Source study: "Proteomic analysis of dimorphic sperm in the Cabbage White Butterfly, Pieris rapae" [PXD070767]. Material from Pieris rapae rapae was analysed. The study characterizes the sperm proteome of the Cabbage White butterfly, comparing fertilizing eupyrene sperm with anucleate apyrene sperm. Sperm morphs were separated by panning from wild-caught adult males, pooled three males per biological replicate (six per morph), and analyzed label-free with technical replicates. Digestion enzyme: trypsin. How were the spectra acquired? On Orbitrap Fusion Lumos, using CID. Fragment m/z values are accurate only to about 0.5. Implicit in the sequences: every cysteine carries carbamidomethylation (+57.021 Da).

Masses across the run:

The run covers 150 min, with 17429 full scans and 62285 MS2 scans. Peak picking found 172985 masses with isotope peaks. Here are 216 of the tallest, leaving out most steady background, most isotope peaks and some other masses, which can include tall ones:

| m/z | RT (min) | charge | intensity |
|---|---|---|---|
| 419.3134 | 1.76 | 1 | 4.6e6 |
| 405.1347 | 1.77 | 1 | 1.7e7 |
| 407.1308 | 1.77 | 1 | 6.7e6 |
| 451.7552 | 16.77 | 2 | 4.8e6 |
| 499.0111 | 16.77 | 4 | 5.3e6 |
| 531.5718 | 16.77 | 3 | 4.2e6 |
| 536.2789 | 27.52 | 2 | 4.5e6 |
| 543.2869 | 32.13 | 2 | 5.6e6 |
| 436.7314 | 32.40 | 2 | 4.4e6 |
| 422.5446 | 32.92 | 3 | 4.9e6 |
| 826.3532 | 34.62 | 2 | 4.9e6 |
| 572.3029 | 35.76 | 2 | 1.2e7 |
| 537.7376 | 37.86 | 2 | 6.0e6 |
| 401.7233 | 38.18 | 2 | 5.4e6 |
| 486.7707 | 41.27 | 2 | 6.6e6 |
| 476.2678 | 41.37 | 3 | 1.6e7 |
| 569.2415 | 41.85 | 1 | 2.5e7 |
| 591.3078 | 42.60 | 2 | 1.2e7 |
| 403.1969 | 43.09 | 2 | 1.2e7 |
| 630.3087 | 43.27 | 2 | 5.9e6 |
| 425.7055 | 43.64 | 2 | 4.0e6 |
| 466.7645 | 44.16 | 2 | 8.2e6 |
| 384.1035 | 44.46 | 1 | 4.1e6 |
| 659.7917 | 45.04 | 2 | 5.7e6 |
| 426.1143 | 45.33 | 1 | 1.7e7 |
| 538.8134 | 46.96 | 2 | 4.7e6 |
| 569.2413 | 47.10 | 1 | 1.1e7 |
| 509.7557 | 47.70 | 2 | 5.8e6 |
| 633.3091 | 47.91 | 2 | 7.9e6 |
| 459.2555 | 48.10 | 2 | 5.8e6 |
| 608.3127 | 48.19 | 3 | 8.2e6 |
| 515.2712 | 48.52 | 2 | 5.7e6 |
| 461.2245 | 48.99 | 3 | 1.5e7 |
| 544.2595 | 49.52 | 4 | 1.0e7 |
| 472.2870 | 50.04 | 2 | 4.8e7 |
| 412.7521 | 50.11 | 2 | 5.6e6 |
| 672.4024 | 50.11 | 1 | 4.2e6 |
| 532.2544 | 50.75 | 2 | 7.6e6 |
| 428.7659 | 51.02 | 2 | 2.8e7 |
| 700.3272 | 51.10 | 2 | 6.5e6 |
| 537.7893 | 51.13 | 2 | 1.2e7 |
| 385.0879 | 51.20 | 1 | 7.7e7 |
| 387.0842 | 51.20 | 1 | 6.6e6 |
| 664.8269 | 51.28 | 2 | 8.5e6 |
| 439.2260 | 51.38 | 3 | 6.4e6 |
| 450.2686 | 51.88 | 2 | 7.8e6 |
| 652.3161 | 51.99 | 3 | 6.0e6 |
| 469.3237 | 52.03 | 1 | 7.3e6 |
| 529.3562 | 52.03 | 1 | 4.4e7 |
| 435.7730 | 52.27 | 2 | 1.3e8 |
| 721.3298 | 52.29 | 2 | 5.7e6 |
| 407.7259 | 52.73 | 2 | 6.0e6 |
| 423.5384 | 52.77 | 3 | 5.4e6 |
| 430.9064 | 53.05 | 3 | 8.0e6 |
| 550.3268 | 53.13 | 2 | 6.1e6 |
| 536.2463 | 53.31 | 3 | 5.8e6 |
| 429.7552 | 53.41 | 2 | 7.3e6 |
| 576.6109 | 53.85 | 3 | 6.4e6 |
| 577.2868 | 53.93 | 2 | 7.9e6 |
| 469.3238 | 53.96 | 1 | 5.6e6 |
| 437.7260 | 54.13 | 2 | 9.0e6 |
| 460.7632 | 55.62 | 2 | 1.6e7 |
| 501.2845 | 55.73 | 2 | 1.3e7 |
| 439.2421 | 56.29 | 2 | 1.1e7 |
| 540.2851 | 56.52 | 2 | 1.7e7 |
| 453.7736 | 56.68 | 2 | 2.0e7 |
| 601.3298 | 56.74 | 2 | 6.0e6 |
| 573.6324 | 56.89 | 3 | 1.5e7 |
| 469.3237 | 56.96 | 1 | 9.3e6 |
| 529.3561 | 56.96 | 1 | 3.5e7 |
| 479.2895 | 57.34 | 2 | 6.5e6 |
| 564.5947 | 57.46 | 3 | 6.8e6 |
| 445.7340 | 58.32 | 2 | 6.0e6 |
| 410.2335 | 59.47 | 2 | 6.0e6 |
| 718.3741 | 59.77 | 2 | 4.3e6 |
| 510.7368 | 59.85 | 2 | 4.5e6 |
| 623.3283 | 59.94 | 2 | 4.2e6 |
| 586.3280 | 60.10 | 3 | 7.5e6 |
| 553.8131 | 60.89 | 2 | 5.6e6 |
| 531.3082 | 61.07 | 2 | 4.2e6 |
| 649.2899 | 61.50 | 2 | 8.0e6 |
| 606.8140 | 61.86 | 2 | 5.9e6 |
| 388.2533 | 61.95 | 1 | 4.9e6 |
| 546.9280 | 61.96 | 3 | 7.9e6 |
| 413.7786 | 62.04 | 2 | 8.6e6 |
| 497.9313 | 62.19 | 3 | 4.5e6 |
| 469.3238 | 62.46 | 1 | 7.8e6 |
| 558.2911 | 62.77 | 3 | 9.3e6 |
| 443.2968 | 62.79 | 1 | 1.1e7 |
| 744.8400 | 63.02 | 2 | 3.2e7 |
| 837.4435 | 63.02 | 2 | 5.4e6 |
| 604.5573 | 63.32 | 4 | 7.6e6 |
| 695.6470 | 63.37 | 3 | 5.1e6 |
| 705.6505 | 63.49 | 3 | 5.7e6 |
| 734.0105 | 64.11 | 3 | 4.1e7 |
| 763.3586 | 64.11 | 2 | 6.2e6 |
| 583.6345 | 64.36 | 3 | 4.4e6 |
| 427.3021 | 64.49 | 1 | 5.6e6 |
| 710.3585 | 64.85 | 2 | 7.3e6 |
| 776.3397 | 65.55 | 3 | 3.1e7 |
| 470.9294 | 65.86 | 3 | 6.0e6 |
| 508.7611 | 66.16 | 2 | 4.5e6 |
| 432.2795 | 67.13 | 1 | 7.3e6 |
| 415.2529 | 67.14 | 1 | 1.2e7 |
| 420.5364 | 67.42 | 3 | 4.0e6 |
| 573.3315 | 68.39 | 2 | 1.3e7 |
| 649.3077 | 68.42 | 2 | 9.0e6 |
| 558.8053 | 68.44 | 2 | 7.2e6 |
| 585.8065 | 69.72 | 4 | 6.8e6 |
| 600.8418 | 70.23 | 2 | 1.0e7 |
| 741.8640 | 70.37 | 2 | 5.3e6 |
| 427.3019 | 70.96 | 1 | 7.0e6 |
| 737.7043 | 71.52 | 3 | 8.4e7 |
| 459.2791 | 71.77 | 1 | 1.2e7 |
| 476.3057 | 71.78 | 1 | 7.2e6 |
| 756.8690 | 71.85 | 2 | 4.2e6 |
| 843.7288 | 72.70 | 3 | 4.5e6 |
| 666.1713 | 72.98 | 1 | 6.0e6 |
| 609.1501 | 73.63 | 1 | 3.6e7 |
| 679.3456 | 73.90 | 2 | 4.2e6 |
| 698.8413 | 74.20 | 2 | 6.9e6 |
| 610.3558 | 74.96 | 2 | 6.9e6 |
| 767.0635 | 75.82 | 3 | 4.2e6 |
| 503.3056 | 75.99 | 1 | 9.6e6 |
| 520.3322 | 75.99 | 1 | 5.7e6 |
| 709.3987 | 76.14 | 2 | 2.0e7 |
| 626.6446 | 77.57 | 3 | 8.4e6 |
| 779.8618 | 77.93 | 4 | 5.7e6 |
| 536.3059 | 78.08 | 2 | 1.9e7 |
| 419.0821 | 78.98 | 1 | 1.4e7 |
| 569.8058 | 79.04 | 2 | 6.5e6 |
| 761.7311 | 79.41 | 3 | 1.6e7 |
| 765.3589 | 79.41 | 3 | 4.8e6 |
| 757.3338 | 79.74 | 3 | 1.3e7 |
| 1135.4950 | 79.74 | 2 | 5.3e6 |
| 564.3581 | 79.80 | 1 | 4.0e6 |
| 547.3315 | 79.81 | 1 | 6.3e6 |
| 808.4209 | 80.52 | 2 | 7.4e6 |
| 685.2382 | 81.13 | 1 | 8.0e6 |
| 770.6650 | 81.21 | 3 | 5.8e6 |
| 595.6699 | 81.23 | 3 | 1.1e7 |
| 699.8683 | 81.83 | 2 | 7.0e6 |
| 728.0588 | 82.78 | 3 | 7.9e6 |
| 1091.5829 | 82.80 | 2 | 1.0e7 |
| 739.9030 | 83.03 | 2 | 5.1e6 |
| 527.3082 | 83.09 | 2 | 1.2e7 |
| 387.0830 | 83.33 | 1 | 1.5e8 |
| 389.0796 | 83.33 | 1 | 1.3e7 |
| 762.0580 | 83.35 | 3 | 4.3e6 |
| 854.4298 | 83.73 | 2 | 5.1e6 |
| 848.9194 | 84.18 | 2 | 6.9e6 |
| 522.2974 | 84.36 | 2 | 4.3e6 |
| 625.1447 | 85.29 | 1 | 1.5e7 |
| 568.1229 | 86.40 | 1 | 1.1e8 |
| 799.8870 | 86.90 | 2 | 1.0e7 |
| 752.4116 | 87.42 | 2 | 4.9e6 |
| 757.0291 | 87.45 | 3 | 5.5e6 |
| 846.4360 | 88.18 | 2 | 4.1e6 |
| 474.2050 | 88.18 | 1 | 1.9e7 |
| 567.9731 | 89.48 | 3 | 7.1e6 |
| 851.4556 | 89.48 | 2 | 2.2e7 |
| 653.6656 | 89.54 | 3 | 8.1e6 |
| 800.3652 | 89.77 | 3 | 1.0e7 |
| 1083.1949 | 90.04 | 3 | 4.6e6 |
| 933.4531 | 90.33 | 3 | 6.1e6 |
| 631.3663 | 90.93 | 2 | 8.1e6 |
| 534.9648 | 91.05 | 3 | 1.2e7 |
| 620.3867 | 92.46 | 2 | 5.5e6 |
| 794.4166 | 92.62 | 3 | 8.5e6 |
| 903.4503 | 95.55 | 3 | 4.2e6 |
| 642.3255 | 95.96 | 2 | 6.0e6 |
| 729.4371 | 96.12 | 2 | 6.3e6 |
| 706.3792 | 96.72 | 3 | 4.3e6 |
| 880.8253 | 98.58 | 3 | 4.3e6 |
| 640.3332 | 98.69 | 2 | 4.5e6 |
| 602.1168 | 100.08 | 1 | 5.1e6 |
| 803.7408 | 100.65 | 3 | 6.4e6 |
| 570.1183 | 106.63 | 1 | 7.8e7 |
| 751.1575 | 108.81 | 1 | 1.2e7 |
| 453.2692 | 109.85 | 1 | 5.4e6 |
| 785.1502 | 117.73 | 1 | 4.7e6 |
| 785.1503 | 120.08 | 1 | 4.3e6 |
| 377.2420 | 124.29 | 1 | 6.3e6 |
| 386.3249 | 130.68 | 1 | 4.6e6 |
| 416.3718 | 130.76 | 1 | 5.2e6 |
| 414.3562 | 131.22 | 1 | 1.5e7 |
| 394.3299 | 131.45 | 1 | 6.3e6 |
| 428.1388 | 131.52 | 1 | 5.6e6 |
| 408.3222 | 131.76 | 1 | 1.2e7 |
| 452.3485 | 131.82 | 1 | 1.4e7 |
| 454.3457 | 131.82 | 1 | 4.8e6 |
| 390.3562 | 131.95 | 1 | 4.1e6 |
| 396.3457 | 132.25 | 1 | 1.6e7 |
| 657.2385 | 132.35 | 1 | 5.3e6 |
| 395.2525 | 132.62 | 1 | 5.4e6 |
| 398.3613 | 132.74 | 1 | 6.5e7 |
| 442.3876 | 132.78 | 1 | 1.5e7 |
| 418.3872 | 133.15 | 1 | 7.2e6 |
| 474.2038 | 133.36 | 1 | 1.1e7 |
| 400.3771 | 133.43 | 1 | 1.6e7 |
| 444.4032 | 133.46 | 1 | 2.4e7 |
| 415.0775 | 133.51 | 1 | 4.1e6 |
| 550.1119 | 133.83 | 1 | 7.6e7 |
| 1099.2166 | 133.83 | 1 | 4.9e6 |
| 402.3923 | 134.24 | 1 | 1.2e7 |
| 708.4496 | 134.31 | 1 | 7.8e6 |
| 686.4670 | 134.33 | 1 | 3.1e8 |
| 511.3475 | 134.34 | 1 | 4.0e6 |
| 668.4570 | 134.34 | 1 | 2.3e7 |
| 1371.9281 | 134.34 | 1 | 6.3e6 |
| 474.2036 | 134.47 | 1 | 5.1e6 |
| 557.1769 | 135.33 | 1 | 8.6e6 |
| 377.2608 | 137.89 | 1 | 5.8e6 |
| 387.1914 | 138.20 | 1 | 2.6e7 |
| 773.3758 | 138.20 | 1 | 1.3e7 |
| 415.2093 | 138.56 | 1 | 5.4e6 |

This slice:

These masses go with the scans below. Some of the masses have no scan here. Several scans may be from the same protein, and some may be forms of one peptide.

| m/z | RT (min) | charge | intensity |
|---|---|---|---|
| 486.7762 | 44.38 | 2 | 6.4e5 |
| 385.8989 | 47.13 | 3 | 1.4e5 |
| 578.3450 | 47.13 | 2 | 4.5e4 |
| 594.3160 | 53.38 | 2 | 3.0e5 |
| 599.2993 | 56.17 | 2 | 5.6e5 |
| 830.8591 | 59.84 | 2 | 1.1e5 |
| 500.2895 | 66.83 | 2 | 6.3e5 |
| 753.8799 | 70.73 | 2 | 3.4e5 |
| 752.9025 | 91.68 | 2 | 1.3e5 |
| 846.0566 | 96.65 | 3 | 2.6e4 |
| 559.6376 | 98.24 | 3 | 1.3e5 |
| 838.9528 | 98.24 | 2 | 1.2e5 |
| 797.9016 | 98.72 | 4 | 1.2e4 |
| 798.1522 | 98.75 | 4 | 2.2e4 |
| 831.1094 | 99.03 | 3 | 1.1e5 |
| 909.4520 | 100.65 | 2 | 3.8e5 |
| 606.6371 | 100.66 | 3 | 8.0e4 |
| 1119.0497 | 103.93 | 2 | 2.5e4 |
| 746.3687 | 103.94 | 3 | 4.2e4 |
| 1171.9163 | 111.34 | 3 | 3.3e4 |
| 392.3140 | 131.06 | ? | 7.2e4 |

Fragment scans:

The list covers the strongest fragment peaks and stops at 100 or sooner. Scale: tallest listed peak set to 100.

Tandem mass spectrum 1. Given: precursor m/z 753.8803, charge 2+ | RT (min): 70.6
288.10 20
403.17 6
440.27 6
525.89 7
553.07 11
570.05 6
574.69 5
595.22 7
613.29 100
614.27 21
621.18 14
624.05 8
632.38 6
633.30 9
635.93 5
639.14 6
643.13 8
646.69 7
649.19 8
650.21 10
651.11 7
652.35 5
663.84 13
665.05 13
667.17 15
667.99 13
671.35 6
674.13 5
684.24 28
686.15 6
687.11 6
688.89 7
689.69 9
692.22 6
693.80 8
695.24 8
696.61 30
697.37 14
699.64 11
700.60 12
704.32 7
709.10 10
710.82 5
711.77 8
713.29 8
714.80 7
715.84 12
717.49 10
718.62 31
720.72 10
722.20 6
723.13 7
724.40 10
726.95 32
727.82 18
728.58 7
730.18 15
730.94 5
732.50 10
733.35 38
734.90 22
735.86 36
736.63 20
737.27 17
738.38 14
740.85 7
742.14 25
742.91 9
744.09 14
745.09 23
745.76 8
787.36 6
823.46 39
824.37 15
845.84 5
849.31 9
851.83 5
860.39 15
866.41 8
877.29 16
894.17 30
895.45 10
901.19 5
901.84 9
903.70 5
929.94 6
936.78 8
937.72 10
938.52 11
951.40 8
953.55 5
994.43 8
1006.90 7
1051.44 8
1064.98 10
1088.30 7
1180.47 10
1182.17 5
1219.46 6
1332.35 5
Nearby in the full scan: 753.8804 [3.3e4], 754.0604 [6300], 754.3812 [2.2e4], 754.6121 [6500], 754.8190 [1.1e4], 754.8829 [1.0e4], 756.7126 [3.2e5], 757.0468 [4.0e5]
Peptide call: NPDENNPIPLDLR
Confidence in the match: secure, 99%
Runners-up: nothing close
Identified fragments: 288.10 = y2, 403.17 = y3, 553.07 = b5-NH3, 570.05 = b5, 595.22 = y5-H2O, 613.29 = y5, 614.27 = y5 iso1, 667.17 = b6-NH3, 684.24 = b6, 696.61 = y12^2+, 745.09 = precursor-H2O^2+, 823.46 = y7, 824.37 = y7 iso1, 877.29 = b8-NH3, 894.17 = b8, 1051.44 = y9, 1180.47 = y10, 1219.46 = b11

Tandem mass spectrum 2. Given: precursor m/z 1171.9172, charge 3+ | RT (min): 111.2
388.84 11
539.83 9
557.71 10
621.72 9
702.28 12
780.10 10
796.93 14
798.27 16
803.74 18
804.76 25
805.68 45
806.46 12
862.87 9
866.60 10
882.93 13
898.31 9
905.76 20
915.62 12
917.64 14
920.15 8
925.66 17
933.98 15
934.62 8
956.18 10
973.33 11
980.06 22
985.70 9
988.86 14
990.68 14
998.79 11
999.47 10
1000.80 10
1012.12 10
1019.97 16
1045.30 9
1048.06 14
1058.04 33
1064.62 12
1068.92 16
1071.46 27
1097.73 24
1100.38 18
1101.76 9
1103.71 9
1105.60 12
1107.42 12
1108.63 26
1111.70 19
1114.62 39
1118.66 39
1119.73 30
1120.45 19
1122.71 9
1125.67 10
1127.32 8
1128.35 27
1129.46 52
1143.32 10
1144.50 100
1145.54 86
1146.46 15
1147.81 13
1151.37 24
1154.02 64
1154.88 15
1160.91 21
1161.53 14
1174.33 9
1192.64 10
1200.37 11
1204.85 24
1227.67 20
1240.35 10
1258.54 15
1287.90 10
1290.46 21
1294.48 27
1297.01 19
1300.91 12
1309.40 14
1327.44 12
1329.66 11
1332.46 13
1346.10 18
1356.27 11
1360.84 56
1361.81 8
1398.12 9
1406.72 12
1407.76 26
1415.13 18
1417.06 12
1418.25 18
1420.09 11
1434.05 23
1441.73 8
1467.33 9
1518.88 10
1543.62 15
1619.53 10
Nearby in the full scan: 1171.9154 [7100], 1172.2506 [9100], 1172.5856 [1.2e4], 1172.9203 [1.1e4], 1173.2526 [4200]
Peptide call: LDYSTTLQLASYLQHEDDYLPLMTGLNALSK
Confidence in the match: probable, 90%
Runners-up: nothing close
Identified fragments: 702.28 = y7, 934.62 = y9, 1129.46 = b19^2+, 1144.50 = y11, 1145.54 = y11 iso1, 1204.85 = y21^2+, 1240.35 = y22^2+, 1356.27 = b23^2+, 1360.84 = y24^2+, 1406.72 = b24^2+

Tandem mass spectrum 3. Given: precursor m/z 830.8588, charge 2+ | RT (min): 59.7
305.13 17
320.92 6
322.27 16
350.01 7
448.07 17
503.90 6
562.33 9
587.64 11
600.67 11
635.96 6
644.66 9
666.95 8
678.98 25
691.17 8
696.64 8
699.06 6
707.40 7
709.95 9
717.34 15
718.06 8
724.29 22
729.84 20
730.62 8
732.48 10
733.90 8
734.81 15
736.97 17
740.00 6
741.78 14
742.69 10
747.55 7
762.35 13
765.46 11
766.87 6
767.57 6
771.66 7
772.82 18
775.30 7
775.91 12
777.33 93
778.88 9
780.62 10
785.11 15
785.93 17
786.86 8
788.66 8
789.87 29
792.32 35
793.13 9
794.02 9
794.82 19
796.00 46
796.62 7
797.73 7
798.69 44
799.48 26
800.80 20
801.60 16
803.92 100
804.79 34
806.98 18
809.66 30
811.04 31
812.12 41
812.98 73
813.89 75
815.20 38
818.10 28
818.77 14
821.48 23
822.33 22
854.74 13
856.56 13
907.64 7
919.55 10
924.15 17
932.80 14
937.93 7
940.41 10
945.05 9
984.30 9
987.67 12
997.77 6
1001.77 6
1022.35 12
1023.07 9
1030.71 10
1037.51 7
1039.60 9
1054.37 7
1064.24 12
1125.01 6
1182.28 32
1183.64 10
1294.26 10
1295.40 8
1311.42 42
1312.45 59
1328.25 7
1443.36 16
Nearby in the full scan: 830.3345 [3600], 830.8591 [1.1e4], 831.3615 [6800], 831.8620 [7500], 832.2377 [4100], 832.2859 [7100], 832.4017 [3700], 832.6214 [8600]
Peptide call: WYEQNSEYLDDAK
Confidence in the match: probable, 90%
Runners-up: nothing close
Identified fragments: 350.01 = b2, 448.07 = y4, 707.40 = y6-NH3, 724.29 = y6, 940.41 = y8, 1037.51 = y9-NH3, 1054.37 = y9, 1182.28 = y10, 1311.42 = y11, 1328.25 = b10, 1443.36 = b11

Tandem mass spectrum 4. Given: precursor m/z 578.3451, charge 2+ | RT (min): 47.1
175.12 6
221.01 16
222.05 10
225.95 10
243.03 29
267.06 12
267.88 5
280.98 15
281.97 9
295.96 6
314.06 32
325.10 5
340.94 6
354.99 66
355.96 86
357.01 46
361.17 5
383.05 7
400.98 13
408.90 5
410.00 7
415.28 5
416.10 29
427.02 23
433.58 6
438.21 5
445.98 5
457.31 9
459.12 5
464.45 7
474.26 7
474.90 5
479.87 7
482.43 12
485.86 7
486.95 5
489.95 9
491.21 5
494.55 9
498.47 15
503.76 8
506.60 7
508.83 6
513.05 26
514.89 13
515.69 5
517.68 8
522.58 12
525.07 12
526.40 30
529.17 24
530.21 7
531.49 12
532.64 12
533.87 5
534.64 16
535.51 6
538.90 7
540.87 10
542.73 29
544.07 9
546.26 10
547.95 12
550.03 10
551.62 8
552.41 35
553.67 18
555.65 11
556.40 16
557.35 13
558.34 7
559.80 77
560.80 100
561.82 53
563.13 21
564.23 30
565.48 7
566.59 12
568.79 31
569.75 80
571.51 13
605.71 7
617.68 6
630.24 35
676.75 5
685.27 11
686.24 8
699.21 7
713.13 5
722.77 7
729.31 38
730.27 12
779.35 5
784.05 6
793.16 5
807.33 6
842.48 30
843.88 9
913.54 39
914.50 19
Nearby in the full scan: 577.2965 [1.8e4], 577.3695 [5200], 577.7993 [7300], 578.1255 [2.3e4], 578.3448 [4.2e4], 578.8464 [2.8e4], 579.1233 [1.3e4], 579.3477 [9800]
Peptide call: NQALVVDKLR
Confidence in the match: secure, 99%
Runners-up: nothing close
Identified fragments: 175.12 = y1, 225.95 = b2-NH3, 243.03 = b2, 295.96 = b3-H2O, 314.06 = b3, 410.00 = b4-NH3, 416.10 = y3, 427.02 = b4, 457.31 = y8^2+, 526.40 = b5, 630.24 = y5, 729.31 = y6, 730.27 = y6 iso1, 842.48 = y7, 913.54 = y8, 914.50 = y8 iso1

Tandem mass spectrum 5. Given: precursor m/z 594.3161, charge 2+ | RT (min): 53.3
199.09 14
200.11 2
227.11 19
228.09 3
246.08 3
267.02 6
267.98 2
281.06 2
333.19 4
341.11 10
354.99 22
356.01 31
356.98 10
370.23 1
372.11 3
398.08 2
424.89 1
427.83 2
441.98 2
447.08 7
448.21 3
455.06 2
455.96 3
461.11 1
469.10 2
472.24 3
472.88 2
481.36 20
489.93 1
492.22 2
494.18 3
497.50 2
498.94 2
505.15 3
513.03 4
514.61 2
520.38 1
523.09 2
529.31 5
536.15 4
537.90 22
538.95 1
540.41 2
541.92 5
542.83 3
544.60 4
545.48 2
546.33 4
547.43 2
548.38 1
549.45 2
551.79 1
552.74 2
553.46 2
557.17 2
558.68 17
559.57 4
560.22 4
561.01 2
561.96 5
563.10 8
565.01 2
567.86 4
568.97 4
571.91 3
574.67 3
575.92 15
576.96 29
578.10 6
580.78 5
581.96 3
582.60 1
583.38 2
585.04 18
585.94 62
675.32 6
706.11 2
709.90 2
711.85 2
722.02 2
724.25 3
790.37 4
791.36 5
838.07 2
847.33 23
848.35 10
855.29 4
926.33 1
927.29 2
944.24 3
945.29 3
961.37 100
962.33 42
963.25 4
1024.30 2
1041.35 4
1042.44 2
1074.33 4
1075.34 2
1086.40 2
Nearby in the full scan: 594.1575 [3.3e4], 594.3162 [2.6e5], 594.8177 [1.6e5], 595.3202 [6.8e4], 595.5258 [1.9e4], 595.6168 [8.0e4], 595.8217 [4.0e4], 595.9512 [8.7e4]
Peptide call: ILNGDDLNSVK
Confidence in the match: secure, 99%
Runners-up: nothing close
Identified fragments: 199.09 = a2, 227.11 = b2, 246.08 = y2, 333.19 = y3, 341.11 = b3, 447.08 = y4, 448.21 = y4 iso1, 481.36 = y9^2+, 537.90 = y10^2+, 560.22 = y5, 585.04 = precursor-H2O^2+, 675.32 = y6, 724.25 = b7-NH3, 790.37 = y7, 847.33 = y8, 848.35 = y8 iso1, 855.29 = b8, 961.37 = y9, 962.33 = y9 iso1, 1041.35 = b10, 1042.44 = b10 iso1

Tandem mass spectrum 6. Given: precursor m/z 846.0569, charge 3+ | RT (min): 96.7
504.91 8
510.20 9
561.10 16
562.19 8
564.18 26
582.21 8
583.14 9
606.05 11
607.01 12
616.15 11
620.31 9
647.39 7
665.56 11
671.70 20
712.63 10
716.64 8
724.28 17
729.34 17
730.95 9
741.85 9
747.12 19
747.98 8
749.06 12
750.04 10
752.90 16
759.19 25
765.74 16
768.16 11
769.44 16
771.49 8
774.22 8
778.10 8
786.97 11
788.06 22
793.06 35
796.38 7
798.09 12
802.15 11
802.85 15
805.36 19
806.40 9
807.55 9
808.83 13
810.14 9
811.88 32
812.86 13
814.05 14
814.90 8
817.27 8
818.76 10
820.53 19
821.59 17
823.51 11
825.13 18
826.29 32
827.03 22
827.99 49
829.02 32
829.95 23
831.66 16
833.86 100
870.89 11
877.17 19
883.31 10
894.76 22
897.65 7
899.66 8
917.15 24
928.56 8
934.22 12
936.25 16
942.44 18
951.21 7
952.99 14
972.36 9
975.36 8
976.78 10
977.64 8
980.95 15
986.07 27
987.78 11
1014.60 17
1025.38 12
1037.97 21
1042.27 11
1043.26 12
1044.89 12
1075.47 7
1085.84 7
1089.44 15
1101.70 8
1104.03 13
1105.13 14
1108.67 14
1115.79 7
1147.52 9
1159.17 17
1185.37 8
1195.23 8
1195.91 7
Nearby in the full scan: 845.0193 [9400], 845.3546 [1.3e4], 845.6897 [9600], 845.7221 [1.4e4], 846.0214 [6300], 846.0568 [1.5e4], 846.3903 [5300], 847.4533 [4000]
Peptide call: ELDEFLKWYEQNSEYLDDAK with an M+1 precursor
Confidence in the match: secure, 99%
Runners-up: nothing close
Identified fragments: 647.39 = y11-H2O^2+, 724.28 = y6

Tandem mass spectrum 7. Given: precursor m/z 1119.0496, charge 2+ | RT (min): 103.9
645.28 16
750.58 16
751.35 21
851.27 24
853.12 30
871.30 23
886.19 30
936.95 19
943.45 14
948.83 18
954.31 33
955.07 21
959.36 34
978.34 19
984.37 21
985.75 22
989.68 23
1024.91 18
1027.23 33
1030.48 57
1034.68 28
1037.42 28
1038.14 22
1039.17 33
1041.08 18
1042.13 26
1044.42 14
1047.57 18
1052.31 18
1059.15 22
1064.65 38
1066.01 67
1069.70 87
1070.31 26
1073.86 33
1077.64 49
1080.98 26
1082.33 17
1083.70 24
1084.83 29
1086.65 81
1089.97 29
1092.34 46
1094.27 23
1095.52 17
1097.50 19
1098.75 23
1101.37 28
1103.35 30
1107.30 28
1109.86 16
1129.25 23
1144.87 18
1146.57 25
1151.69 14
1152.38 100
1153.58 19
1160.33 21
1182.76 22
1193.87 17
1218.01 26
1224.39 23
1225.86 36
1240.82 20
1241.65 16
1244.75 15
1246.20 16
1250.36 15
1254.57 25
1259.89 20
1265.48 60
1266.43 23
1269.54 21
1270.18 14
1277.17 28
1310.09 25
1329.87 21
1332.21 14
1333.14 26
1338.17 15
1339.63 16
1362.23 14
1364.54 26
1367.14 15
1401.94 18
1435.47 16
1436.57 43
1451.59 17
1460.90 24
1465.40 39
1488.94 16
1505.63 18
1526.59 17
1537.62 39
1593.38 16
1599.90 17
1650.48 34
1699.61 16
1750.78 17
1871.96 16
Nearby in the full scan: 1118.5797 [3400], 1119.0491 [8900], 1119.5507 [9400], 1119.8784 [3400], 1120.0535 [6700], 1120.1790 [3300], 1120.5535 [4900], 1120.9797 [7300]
Peptide call: QDSASVITAVISSDIGYYYGK
Confidence in the match: uncertain, 45%
Runners-up: QDSASVITAVISSDLGYYYGK, uncertain, 45%
I/L variants: identical fragment masses.
Identified fragments, taking the likeliest candidate: 954.31 = y18^2+, 978.34 = y8, 1152.38 = y10, 1153.58 = y10 iso1, 1265.48 = y11, 1266.43 = y11 iso1, 1364.54 = y12

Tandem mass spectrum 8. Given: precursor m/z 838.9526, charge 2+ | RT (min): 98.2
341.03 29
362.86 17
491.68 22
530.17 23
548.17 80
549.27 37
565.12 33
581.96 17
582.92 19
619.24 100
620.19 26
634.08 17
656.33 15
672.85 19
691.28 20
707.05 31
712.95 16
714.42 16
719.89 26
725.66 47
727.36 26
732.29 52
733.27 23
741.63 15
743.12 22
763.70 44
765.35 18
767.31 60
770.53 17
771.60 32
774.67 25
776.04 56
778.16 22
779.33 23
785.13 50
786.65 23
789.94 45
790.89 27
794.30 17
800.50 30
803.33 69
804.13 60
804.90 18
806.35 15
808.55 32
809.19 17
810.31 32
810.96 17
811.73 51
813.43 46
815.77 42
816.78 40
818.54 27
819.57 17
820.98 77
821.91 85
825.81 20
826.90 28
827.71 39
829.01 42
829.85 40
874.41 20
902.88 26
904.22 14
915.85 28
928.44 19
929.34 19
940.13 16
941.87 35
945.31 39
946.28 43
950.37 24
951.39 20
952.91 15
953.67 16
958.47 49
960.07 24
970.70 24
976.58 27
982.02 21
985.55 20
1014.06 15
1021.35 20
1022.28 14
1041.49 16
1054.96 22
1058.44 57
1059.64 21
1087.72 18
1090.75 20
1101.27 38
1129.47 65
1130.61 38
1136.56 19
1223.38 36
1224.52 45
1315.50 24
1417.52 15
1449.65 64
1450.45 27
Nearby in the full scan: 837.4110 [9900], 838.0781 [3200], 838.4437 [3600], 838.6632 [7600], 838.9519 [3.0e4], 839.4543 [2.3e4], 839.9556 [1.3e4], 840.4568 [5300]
Peptide call: VQLLSDAFALAWTNK
Confidence in the match: secure, 99%
Runners-up: nothing close
Identified fragments: 341.03 = b3, 530.17 = y4-H2O, 548.17 = y4, 549.27 = y4 iso1, 619.24 = y5, 620.19 = y5 iso1, 656.33 = b6, 727.36 = b7, 732.29 = y6, 733.27 = y6 iso1, 803.33 = y7, 874.41 = b8, 928.44 = b9-NH3, 945.31 = b9, 950.37 = y8, 1021.35 = y9, 1022.28 = y9 iso1, 1041.49 = b10-NH3, 1058.44 = b10, 1129.47 = b11, 1130.61 = b11 iso1, 1136.56 = y10, 1223.38 = y11, 1449.65 = y13, 1450.45 = y13 iso1

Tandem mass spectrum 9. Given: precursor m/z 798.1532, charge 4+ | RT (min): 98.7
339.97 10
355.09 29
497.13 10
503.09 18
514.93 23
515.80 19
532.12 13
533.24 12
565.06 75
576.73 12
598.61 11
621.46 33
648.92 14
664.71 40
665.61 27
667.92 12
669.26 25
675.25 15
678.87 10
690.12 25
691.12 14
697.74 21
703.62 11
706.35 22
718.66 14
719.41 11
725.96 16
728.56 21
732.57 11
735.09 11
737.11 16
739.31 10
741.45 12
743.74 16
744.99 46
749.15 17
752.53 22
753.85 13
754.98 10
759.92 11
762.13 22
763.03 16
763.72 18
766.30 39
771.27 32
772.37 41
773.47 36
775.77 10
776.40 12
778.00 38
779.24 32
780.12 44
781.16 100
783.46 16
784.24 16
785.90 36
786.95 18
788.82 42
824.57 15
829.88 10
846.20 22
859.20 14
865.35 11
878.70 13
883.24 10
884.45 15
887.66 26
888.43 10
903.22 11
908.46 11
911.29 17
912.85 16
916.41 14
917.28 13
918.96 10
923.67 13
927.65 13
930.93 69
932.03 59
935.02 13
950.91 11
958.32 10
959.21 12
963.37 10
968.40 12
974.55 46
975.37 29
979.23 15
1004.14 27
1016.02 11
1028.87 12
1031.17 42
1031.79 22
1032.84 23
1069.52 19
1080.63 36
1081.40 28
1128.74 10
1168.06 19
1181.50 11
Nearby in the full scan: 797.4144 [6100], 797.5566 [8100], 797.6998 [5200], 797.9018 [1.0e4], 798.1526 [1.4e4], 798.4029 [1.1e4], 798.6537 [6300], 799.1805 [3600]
Peptide call: RQDSASVITAVISSDLGYYYGKEFLYSR with an M+1 precursor
Confidence in the match: favoured, 65%
Runners-up: RQDSASVITAVISSDIGYYYGKEFLYSR with an M+1 precursor, outside chance, 25%
I/L variants: identical fragment masses.
Identified fragments, taking the likeliest candidate: 565.06 = b11^2+, 621.46 = b12^2+ or y15^3+, 766.30 = b15^2+, 887.66 = y14^2+, 930.93 = y15^2+, 974.55 = y16^2+, 1031.17 = y17^2+, 1080.63 = y18^2+, 1128.74 = b11

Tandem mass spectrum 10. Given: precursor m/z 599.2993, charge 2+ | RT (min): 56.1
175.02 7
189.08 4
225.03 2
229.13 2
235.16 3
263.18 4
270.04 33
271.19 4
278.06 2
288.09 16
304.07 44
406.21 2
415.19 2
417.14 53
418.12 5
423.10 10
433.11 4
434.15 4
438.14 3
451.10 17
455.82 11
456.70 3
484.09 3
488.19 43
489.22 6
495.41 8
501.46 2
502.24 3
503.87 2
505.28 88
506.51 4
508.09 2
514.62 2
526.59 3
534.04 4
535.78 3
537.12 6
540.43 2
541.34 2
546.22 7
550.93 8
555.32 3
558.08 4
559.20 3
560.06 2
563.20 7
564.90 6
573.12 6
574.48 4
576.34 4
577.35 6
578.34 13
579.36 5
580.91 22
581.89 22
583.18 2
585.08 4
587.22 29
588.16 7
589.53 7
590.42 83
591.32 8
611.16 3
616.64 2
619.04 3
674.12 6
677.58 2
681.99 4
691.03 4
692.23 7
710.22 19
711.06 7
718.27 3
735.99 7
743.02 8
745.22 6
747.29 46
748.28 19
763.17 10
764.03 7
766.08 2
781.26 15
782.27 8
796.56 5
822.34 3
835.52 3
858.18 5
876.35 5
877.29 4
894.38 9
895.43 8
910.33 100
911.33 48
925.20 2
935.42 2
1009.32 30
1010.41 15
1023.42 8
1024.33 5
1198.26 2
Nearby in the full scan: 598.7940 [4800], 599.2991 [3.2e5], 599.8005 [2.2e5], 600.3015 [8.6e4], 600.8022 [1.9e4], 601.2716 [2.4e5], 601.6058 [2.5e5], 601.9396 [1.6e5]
Peptide call: STVYCVAIER
Confidence in the match: secure, 99%
Runners-up: nothing close
Identified fragments: 175.02 = y1, 189.08 = b2, 270.04 = b3-H2O, 288.09 = b3, 304.07 = y2, 417.14 = y3, 418.12 = y3 iso1, 423.10 = a4, 433.11 = b4-H2O, 451.10 = b4, 455.82 = y7^2+, 488.19 = y4, 489.22 = y4 iso1, 505.28 = y8^2+, 583.18 = a5, 587.22 = y5, 588.16 = y5 iso1, 590.42 = precursor-H2O^2+, 611.16 = b5, 692.23 = b6-H2O, 710.22 = b6, 711.06 = b6 iso1, 747.29 = y6, 748.28 = y6 iso1, 763.17 = b7-H2O, 781.26 = b7, 782.27 = b7 iso1, 876.35 = b8-H2O, 877.29 = b8-H2O iso1, 894.38 = b8, 910.33 = y7, 911.33 = y7 iso1, 1009.32 = y8, 1010.41 = y8 iso1, 1023.42 = b9, 1024.33 = b9 iso1

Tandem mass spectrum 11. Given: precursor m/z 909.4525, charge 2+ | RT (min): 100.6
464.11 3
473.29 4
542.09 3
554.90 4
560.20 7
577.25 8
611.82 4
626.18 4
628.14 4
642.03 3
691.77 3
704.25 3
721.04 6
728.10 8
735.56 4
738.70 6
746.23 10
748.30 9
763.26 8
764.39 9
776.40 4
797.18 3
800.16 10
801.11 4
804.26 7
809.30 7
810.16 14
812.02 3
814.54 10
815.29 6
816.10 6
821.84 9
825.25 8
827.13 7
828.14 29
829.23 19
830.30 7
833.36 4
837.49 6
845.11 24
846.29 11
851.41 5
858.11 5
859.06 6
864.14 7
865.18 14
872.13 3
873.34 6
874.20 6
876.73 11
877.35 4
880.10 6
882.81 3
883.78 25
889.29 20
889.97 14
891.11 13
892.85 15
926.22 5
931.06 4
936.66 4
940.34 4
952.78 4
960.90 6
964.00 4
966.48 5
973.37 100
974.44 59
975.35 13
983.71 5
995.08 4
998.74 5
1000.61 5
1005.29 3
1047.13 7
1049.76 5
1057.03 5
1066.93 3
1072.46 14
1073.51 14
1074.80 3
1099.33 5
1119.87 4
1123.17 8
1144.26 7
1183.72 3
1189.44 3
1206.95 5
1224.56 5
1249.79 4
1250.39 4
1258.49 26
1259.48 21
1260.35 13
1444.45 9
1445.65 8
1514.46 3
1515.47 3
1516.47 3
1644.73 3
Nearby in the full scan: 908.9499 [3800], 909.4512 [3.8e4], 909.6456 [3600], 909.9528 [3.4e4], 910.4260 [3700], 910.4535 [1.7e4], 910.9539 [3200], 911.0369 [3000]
Peptide call: TNSAWWVPLSVLCER
Confidence in the match: secure, 99%
Runners-up: nothing close
Identified fragments: 464.11 = y3, 542.09 = b5-H2O, 577.25 = y4, 728.10 = b6-H2O, 746.23 = b6, 763.26 = y6, 973.37 = y8, 974.44 = y8 iso1, 1072.46 = y9, 1224.56 = b11-NH3, 1258.49 = y10, 1259.48 = y10 iso1

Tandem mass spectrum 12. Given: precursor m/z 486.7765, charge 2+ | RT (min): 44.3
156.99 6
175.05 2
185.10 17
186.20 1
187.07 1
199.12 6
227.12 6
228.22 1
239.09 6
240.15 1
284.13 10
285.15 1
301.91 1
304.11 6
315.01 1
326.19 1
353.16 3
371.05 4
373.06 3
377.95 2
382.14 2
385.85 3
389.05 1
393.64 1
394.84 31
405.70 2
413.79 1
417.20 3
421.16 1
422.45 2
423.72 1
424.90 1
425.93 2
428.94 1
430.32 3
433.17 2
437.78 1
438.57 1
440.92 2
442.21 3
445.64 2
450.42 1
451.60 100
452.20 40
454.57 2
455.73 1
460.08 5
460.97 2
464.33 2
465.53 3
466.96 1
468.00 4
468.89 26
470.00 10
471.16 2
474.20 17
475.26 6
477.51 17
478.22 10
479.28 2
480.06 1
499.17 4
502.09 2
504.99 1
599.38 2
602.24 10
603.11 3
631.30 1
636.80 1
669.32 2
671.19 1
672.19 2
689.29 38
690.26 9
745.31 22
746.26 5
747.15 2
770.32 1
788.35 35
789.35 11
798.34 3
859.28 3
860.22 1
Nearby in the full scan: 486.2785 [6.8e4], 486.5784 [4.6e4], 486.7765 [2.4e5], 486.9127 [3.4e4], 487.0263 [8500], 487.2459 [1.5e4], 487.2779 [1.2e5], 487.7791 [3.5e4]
Peptide call: LAVSQGIER
Confidence in the match: secure, 99%
Runners-up: nothing close
Identified fragments: 185.10 = b2, 284.13 = b3, 304.11 = y2, 353.16 = b4-H2O, 371.05 = b4, 394.84 = y7^2+, 417.20 = y3, 430.32 = y8^2+, 474.20 = y4, 475.26 = y4 iso1, 477.51 = precursor-H2O^2+, 499.17 = b5, 602.24 = y5, 603.11 = y5 iso1, 669.32 = b7, 689.29 = y6, 690.26 = y6 iso1, 788.35 = y7, 789.35 = y7 iso1, 798.34 = b8

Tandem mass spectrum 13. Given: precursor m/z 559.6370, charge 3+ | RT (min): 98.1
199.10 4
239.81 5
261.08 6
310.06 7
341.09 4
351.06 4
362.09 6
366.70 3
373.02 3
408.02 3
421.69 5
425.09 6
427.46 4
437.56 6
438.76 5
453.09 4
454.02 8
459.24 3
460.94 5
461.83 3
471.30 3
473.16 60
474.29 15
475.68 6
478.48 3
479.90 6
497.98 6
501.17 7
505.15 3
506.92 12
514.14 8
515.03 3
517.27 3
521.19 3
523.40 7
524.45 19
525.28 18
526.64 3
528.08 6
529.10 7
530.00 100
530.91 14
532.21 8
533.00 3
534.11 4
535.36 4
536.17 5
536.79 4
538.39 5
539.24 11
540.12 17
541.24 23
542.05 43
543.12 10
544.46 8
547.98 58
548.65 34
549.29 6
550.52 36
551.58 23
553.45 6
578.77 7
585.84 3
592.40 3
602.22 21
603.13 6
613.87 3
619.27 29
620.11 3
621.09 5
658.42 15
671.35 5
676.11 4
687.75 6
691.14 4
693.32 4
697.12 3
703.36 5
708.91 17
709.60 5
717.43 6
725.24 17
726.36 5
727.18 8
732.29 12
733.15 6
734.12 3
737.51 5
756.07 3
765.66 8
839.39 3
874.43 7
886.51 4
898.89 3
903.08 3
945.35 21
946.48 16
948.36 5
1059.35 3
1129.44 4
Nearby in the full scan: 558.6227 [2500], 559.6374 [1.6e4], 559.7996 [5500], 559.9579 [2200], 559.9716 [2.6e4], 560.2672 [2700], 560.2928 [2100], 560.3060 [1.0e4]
The same neutral mass as scan 8, at another charge and at about the same time. The peaks in common include scan 8's b3, b7, b8, b9, b11, y4, y5 and y6.
Peptide call: VQLLSDAFALAWTNK
Confidence in the match: secure, 99%
Runners-up: nothing close
Identified fragments: 261.08 = y2, 341.09 = b3, 362.09 = y3, 473.16 = b9^2+, 530.00 = b10^2+, 541.24 = b5, 547.98 = y4, 602.22 = y5-NH3, 603.13 = y5-NH3 iso1, 619.27 = y5, 620.11 = y5 iso1, 658.42 = b12^2+, 708.91 = b13^2+, 725.24 = y13^2+, 727.18 = b7, 732.29 = y6, 733.15 = y6 iso1, 874.43 = b8, 945.35 = b9, 946.48 = b9 iso1, 1129.44 = b11

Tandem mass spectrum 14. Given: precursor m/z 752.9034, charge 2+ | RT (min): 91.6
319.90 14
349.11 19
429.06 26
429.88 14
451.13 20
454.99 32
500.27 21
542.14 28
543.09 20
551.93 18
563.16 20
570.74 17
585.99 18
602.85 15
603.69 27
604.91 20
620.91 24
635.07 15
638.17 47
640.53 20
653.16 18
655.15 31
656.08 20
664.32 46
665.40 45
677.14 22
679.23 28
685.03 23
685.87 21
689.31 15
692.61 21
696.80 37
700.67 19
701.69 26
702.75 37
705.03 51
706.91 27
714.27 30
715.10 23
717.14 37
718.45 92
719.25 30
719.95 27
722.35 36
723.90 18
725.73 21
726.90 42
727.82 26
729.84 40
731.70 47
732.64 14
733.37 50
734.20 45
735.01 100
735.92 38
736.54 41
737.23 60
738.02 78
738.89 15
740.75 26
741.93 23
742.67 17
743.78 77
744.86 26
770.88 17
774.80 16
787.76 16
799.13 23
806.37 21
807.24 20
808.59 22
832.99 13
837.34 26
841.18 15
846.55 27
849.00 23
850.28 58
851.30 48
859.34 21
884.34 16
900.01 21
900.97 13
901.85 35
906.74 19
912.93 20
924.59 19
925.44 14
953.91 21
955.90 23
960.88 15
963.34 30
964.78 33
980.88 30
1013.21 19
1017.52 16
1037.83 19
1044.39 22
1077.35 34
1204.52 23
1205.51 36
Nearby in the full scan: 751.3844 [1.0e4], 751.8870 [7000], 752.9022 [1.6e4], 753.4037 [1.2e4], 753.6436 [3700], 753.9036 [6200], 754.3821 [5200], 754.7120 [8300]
Peptide call: NWQLLVSTLTSDK
Confidence in the match: secure, 98%
Runners-up: nothing close
Identified fragments: 349.11 = y3, 429.06 = b3, 542.14 = b4, 563.16 = y5, 655.15 = b5, 664.32 = y6, 743.78 = precursor-H2O^2+, 850.28 = y8, 924.59 = b8-H2O, 963.34 = y9, 1204.52 = y11

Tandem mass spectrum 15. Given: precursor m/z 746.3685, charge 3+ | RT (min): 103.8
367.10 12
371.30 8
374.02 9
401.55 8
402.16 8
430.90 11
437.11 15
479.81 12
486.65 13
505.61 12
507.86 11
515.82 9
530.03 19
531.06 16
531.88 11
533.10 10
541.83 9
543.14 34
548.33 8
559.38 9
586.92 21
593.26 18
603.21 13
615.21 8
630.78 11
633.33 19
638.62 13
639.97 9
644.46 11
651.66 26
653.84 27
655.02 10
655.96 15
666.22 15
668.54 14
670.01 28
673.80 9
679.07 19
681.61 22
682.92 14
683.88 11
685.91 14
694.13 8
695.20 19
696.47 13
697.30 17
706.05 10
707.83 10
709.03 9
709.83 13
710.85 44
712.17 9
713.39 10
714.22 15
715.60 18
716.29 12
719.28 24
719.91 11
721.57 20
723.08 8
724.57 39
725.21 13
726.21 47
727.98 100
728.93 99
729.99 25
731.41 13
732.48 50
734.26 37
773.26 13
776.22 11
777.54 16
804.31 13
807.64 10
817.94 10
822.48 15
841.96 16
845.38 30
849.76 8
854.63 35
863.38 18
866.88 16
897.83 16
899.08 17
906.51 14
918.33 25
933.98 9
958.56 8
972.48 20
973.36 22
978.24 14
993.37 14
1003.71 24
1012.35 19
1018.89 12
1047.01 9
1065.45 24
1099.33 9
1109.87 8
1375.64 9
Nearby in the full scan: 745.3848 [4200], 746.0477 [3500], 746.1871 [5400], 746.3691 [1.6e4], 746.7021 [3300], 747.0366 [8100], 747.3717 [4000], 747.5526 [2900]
Peptide call: QDSASVITAVISSDIGYYYGK
Confidence in the match: uncertain, 45%
Runners-up: QDSASVITAVISSDLGYYYGK, uncertain, 45%
I/L variants: identical fragment masses.
Identified fragments, taking the likeliest candidate: 367.10 = y3, 401.55 = b8^2+, 402.16 = b4, 486.65 = b10^2+, 543.14 = b11^2+, 586.92 = b12^2+, 633.33 = y11^2+, 682.92 = y12^2+, 732.48 = y6-H2O, 854.63 = b17^2+, 863.38 = y7, 972.48 = b10, 978.24 = y8, 1065.45 = y9

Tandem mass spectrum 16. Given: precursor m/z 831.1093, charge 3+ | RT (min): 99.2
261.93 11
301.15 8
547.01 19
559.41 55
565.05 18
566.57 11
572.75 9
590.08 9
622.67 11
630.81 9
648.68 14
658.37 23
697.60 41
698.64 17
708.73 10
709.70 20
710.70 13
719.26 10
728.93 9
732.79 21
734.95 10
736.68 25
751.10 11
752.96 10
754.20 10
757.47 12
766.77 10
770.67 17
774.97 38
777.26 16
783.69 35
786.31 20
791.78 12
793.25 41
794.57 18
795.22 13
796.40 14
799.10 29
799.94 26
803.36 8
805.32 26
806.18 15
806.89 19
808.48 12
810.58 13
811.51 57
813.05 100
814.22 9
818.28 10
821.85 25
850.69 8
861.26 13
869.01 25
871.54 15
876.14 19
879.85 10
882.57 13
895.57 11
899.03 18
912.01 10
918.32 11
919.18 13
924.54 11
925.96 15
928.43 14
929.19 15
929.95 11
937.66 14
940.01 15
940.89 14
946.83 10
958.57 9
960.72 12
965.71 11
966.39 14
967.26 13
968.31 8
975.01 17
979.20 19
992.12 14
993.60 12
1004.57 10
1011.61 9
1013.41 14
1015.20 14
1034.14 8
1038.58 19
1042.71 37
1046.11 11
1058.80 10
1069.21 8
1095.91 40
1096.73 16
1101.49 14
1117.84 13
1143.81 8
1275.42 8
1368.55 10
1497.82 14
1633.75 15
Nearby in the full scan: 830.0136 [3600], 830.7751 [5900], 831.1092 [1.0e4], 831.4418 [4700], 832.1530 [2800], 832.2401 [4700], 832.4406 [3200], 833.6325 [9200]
Peptide call: NWQLLVSTLTSDKFAQVPVMGR with an M+1 precursor
Confidence in the match: secure, 99%
Runners-up: nothing close
Identified fragments: 301.15 = b2, 559.41 = y5, 622.67 = b11^2+, 658.37 = y6, 774.97 = y14^2+, 786.31 = y7, 793.25 = y21^3+, 869.01 = y16^2+, 924.54 = b8-H2O, 975.01 = y18^2+, 1004.57 = y9, 1015.20 = b18^2+, 1038.58 = b9-NH3, 1095.91 = y20^2+, 1633.75 = b14

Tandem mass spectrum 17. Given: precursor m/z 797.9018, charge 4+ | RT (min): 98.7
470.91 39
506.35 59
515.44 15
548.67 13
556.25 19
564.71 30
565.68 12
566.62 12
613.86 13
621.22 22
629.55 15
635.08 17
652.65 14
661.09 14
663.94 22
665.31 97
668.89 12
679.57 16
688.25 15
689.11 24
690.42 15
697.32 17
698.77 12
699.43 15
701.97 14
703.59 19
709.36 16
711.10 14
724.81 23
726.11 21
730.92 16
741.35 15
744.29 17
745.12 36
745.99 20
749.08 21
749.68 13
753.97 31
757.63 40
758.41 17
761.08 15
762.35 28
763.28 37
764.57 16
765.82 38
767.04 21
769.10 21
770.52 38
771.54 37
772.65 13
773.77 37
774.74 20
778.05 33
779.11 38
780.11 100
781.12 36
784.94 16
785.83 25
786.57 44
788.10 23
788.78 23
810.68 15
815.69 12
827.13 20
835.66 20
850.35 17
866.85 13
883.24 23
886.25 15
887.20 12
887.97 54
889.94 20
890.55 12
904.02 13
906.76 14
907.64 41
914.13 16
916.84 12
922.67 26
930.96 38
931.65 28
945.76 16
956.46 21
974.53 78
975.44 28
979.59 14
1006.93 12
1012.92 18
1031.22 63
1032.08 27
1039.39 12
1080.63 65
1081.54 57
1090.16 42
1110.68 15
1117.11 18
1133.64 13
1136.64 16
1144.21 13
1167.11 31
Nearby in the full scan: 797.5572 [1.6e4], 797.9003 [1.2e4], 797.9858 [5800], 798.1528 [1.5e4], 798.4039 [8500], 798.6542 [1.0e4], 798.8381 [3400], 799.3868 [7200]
Peptide call: RQDSASVITAVISSDIGYYYGKEFLYSR
Confidence in the match: uncertain, 45%
Runners-up: RQDSASVITAVISSDLGYYYGKEFLYSR, uncertain, 45%
I/L variants: identical fragment masses.
Identified fragments, taking the likeliest candidate: 515.44 = b10^2+, 564.71 = b11^2+, 744.29 = b7, 765.82 = b15^2+, 930.96 = y15^2+, 974.53 = y16^2+, 1031.22 = y17^2+, 1080.63 = y18^2+

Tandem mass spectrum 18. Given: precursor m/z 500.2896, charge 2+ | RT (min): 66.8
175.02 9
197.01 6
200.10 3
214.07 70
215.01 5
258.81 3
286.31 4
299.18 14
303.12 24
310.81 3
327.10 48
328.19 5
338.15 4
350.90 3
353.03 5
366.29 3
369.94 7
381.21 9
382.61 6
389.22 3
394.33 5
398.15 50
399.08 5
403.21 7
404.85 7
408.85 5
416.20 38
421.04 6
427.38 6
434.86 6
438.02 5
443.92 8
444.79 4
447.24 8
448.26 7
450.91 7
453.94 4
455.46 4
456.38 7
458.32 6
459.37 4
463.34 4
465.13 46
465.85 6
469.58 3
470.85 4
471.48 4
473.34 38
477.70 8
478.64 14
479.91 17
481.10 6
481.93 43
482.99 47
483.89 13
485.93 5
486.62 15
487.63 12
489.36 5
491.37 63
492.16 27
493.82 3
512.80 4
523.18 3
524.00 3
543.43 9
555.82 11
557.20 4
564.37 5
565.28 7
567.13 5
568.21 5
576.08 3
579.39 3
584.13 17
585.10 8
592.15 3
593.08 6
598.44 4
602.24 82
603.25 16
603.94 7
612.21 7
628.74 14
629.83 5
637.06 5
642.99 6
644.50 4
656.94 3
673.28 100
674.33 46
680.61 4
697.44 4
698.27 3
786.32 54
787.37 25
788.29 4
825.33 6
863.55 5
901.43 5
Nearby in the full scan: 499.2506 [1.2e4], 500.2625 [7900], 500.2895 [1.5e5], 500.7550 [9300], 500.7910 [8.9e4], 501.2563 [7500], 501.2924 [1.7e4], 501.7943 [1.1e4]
Peptide call: VNIAWIQR
Confidence in the match: secure, 99%
Runners-up: nothing close
Identified fragments: 175.02 = y1, 197.01 = b2-NH3, 214.07 = b2, 299.18 = a3, 303.12 = y2, 327.10 = b3, 381.21 = b4-NH3, 398.15 = b4 or y3-H2O, 416.20 = y3, 491.37 = precursor-H2O^2+, 584.13 = b5, 585.10 = b5 iso1, 602.24 = y4, 603.25 = y4 iso1, 673.28 = y5, 674.33 = y5 iso1, 786.32 = y6, 787.37 = y6 iso1, 825.33 = b7

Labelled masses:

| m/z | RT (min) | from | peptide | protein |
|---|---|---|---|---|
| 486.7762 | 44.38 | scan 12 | LAVSQGIER | Aminopeptidase (A0A220K8P2) |
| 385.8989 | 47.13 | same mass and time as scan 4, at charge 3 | NQALVVDKLR | Aminopeptidase (A0A220K8P2) |
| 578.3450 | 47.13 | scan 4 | NQALVVDKLR | Aminopeptidase (A0A220K8P2) |
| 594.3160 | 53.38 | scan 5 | ILNGDDLNSVK | Aminopeptidase (A0A220K8P2) |
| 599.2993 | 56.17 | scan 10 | STVYCVAIER | Aminopeptidase (A0A220K8P2) |
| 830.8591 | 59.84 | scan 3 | WYEQNSEYLDDAK | Aminopeptidase (A0A220K8P2) |
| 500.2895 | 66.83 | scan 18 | VNIAWIQR | Aminopeptidase (A0A220K8P2) |
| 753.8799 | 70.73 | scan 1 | NPDENNPIPLDLR | Aminopeptidase (A0A220K8P2) |
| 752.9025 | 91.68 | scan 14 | NWQLLVSTLTSDK | Aminopeptidase (A0A220K8P2) |
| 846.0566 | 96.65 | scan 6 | ELDEFLKWYEQNSEYLDDAK with an M+1 precursor | Aminopeptidase (A0A220K8P2) |
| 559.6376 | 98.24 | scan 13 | VQLLSDAFALAWTNK | Aminopeptidase (A0A220K8P2) |
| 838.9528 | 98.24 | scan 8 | VQLLSDAFALAWTNK | Aminopeptidase (A0A220K8P2) |
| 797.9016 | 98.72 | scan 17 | RQDSASVITAVISSDIGYYYGKEFLYSR (I or L uncertain) | Aminopeptidase (A0A220K8P2) |
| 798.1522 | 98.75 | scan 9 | RQDSASVITAVISSDLGYYYGKEFLYSR with an M+1 precursor (I or L uncertain) | Aminopeptidase (A0A220K8P2) |
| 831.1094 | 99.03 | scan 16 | NWQLLVSTLTSDKFAQVPVMGR with an M+1 precursor | Aminopeptidase (A0A220K8P2) |
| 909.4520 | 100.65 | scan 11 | TNSAWWVPLSVLCER | Aminopeptidase (A0A220K8P2) |
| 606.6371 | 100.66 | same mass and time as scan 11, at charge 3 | TNSAWWVPLSVLCER | Aminopeptidase (A0A220K8P2) |
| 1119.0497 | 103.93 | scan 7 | QDSASVITAVISSDIGYYYGK (I or L uncertain) | Aminopeptidase (A0A220K8P2) |
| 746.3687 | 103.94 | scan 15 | QDSASVITAVISSDIGYYYGK (I or L uncertain) | Aminopeptidase (A0A220K8P2) |
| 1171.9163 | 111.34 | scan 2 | LDYSTTLQLASYLQHEDDYLPLMTGLNALSK | Aminopeptidase (A0A220K8P2) |
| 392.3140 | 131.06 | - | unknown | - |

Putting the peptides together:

- Scans 1, 2, 3, 4, 5, 6, 7, 8, 9, 10, 11, 12, 13, 14, 15, 16, 17 and 18: 16 peptides of Aminopeptidase (A0A220K8P2, Pieris rapae). These scans cover residues 534-548, 598-665, 702-712, 745-767, 821-848, 879-907 and 910-927 of its 931 residues.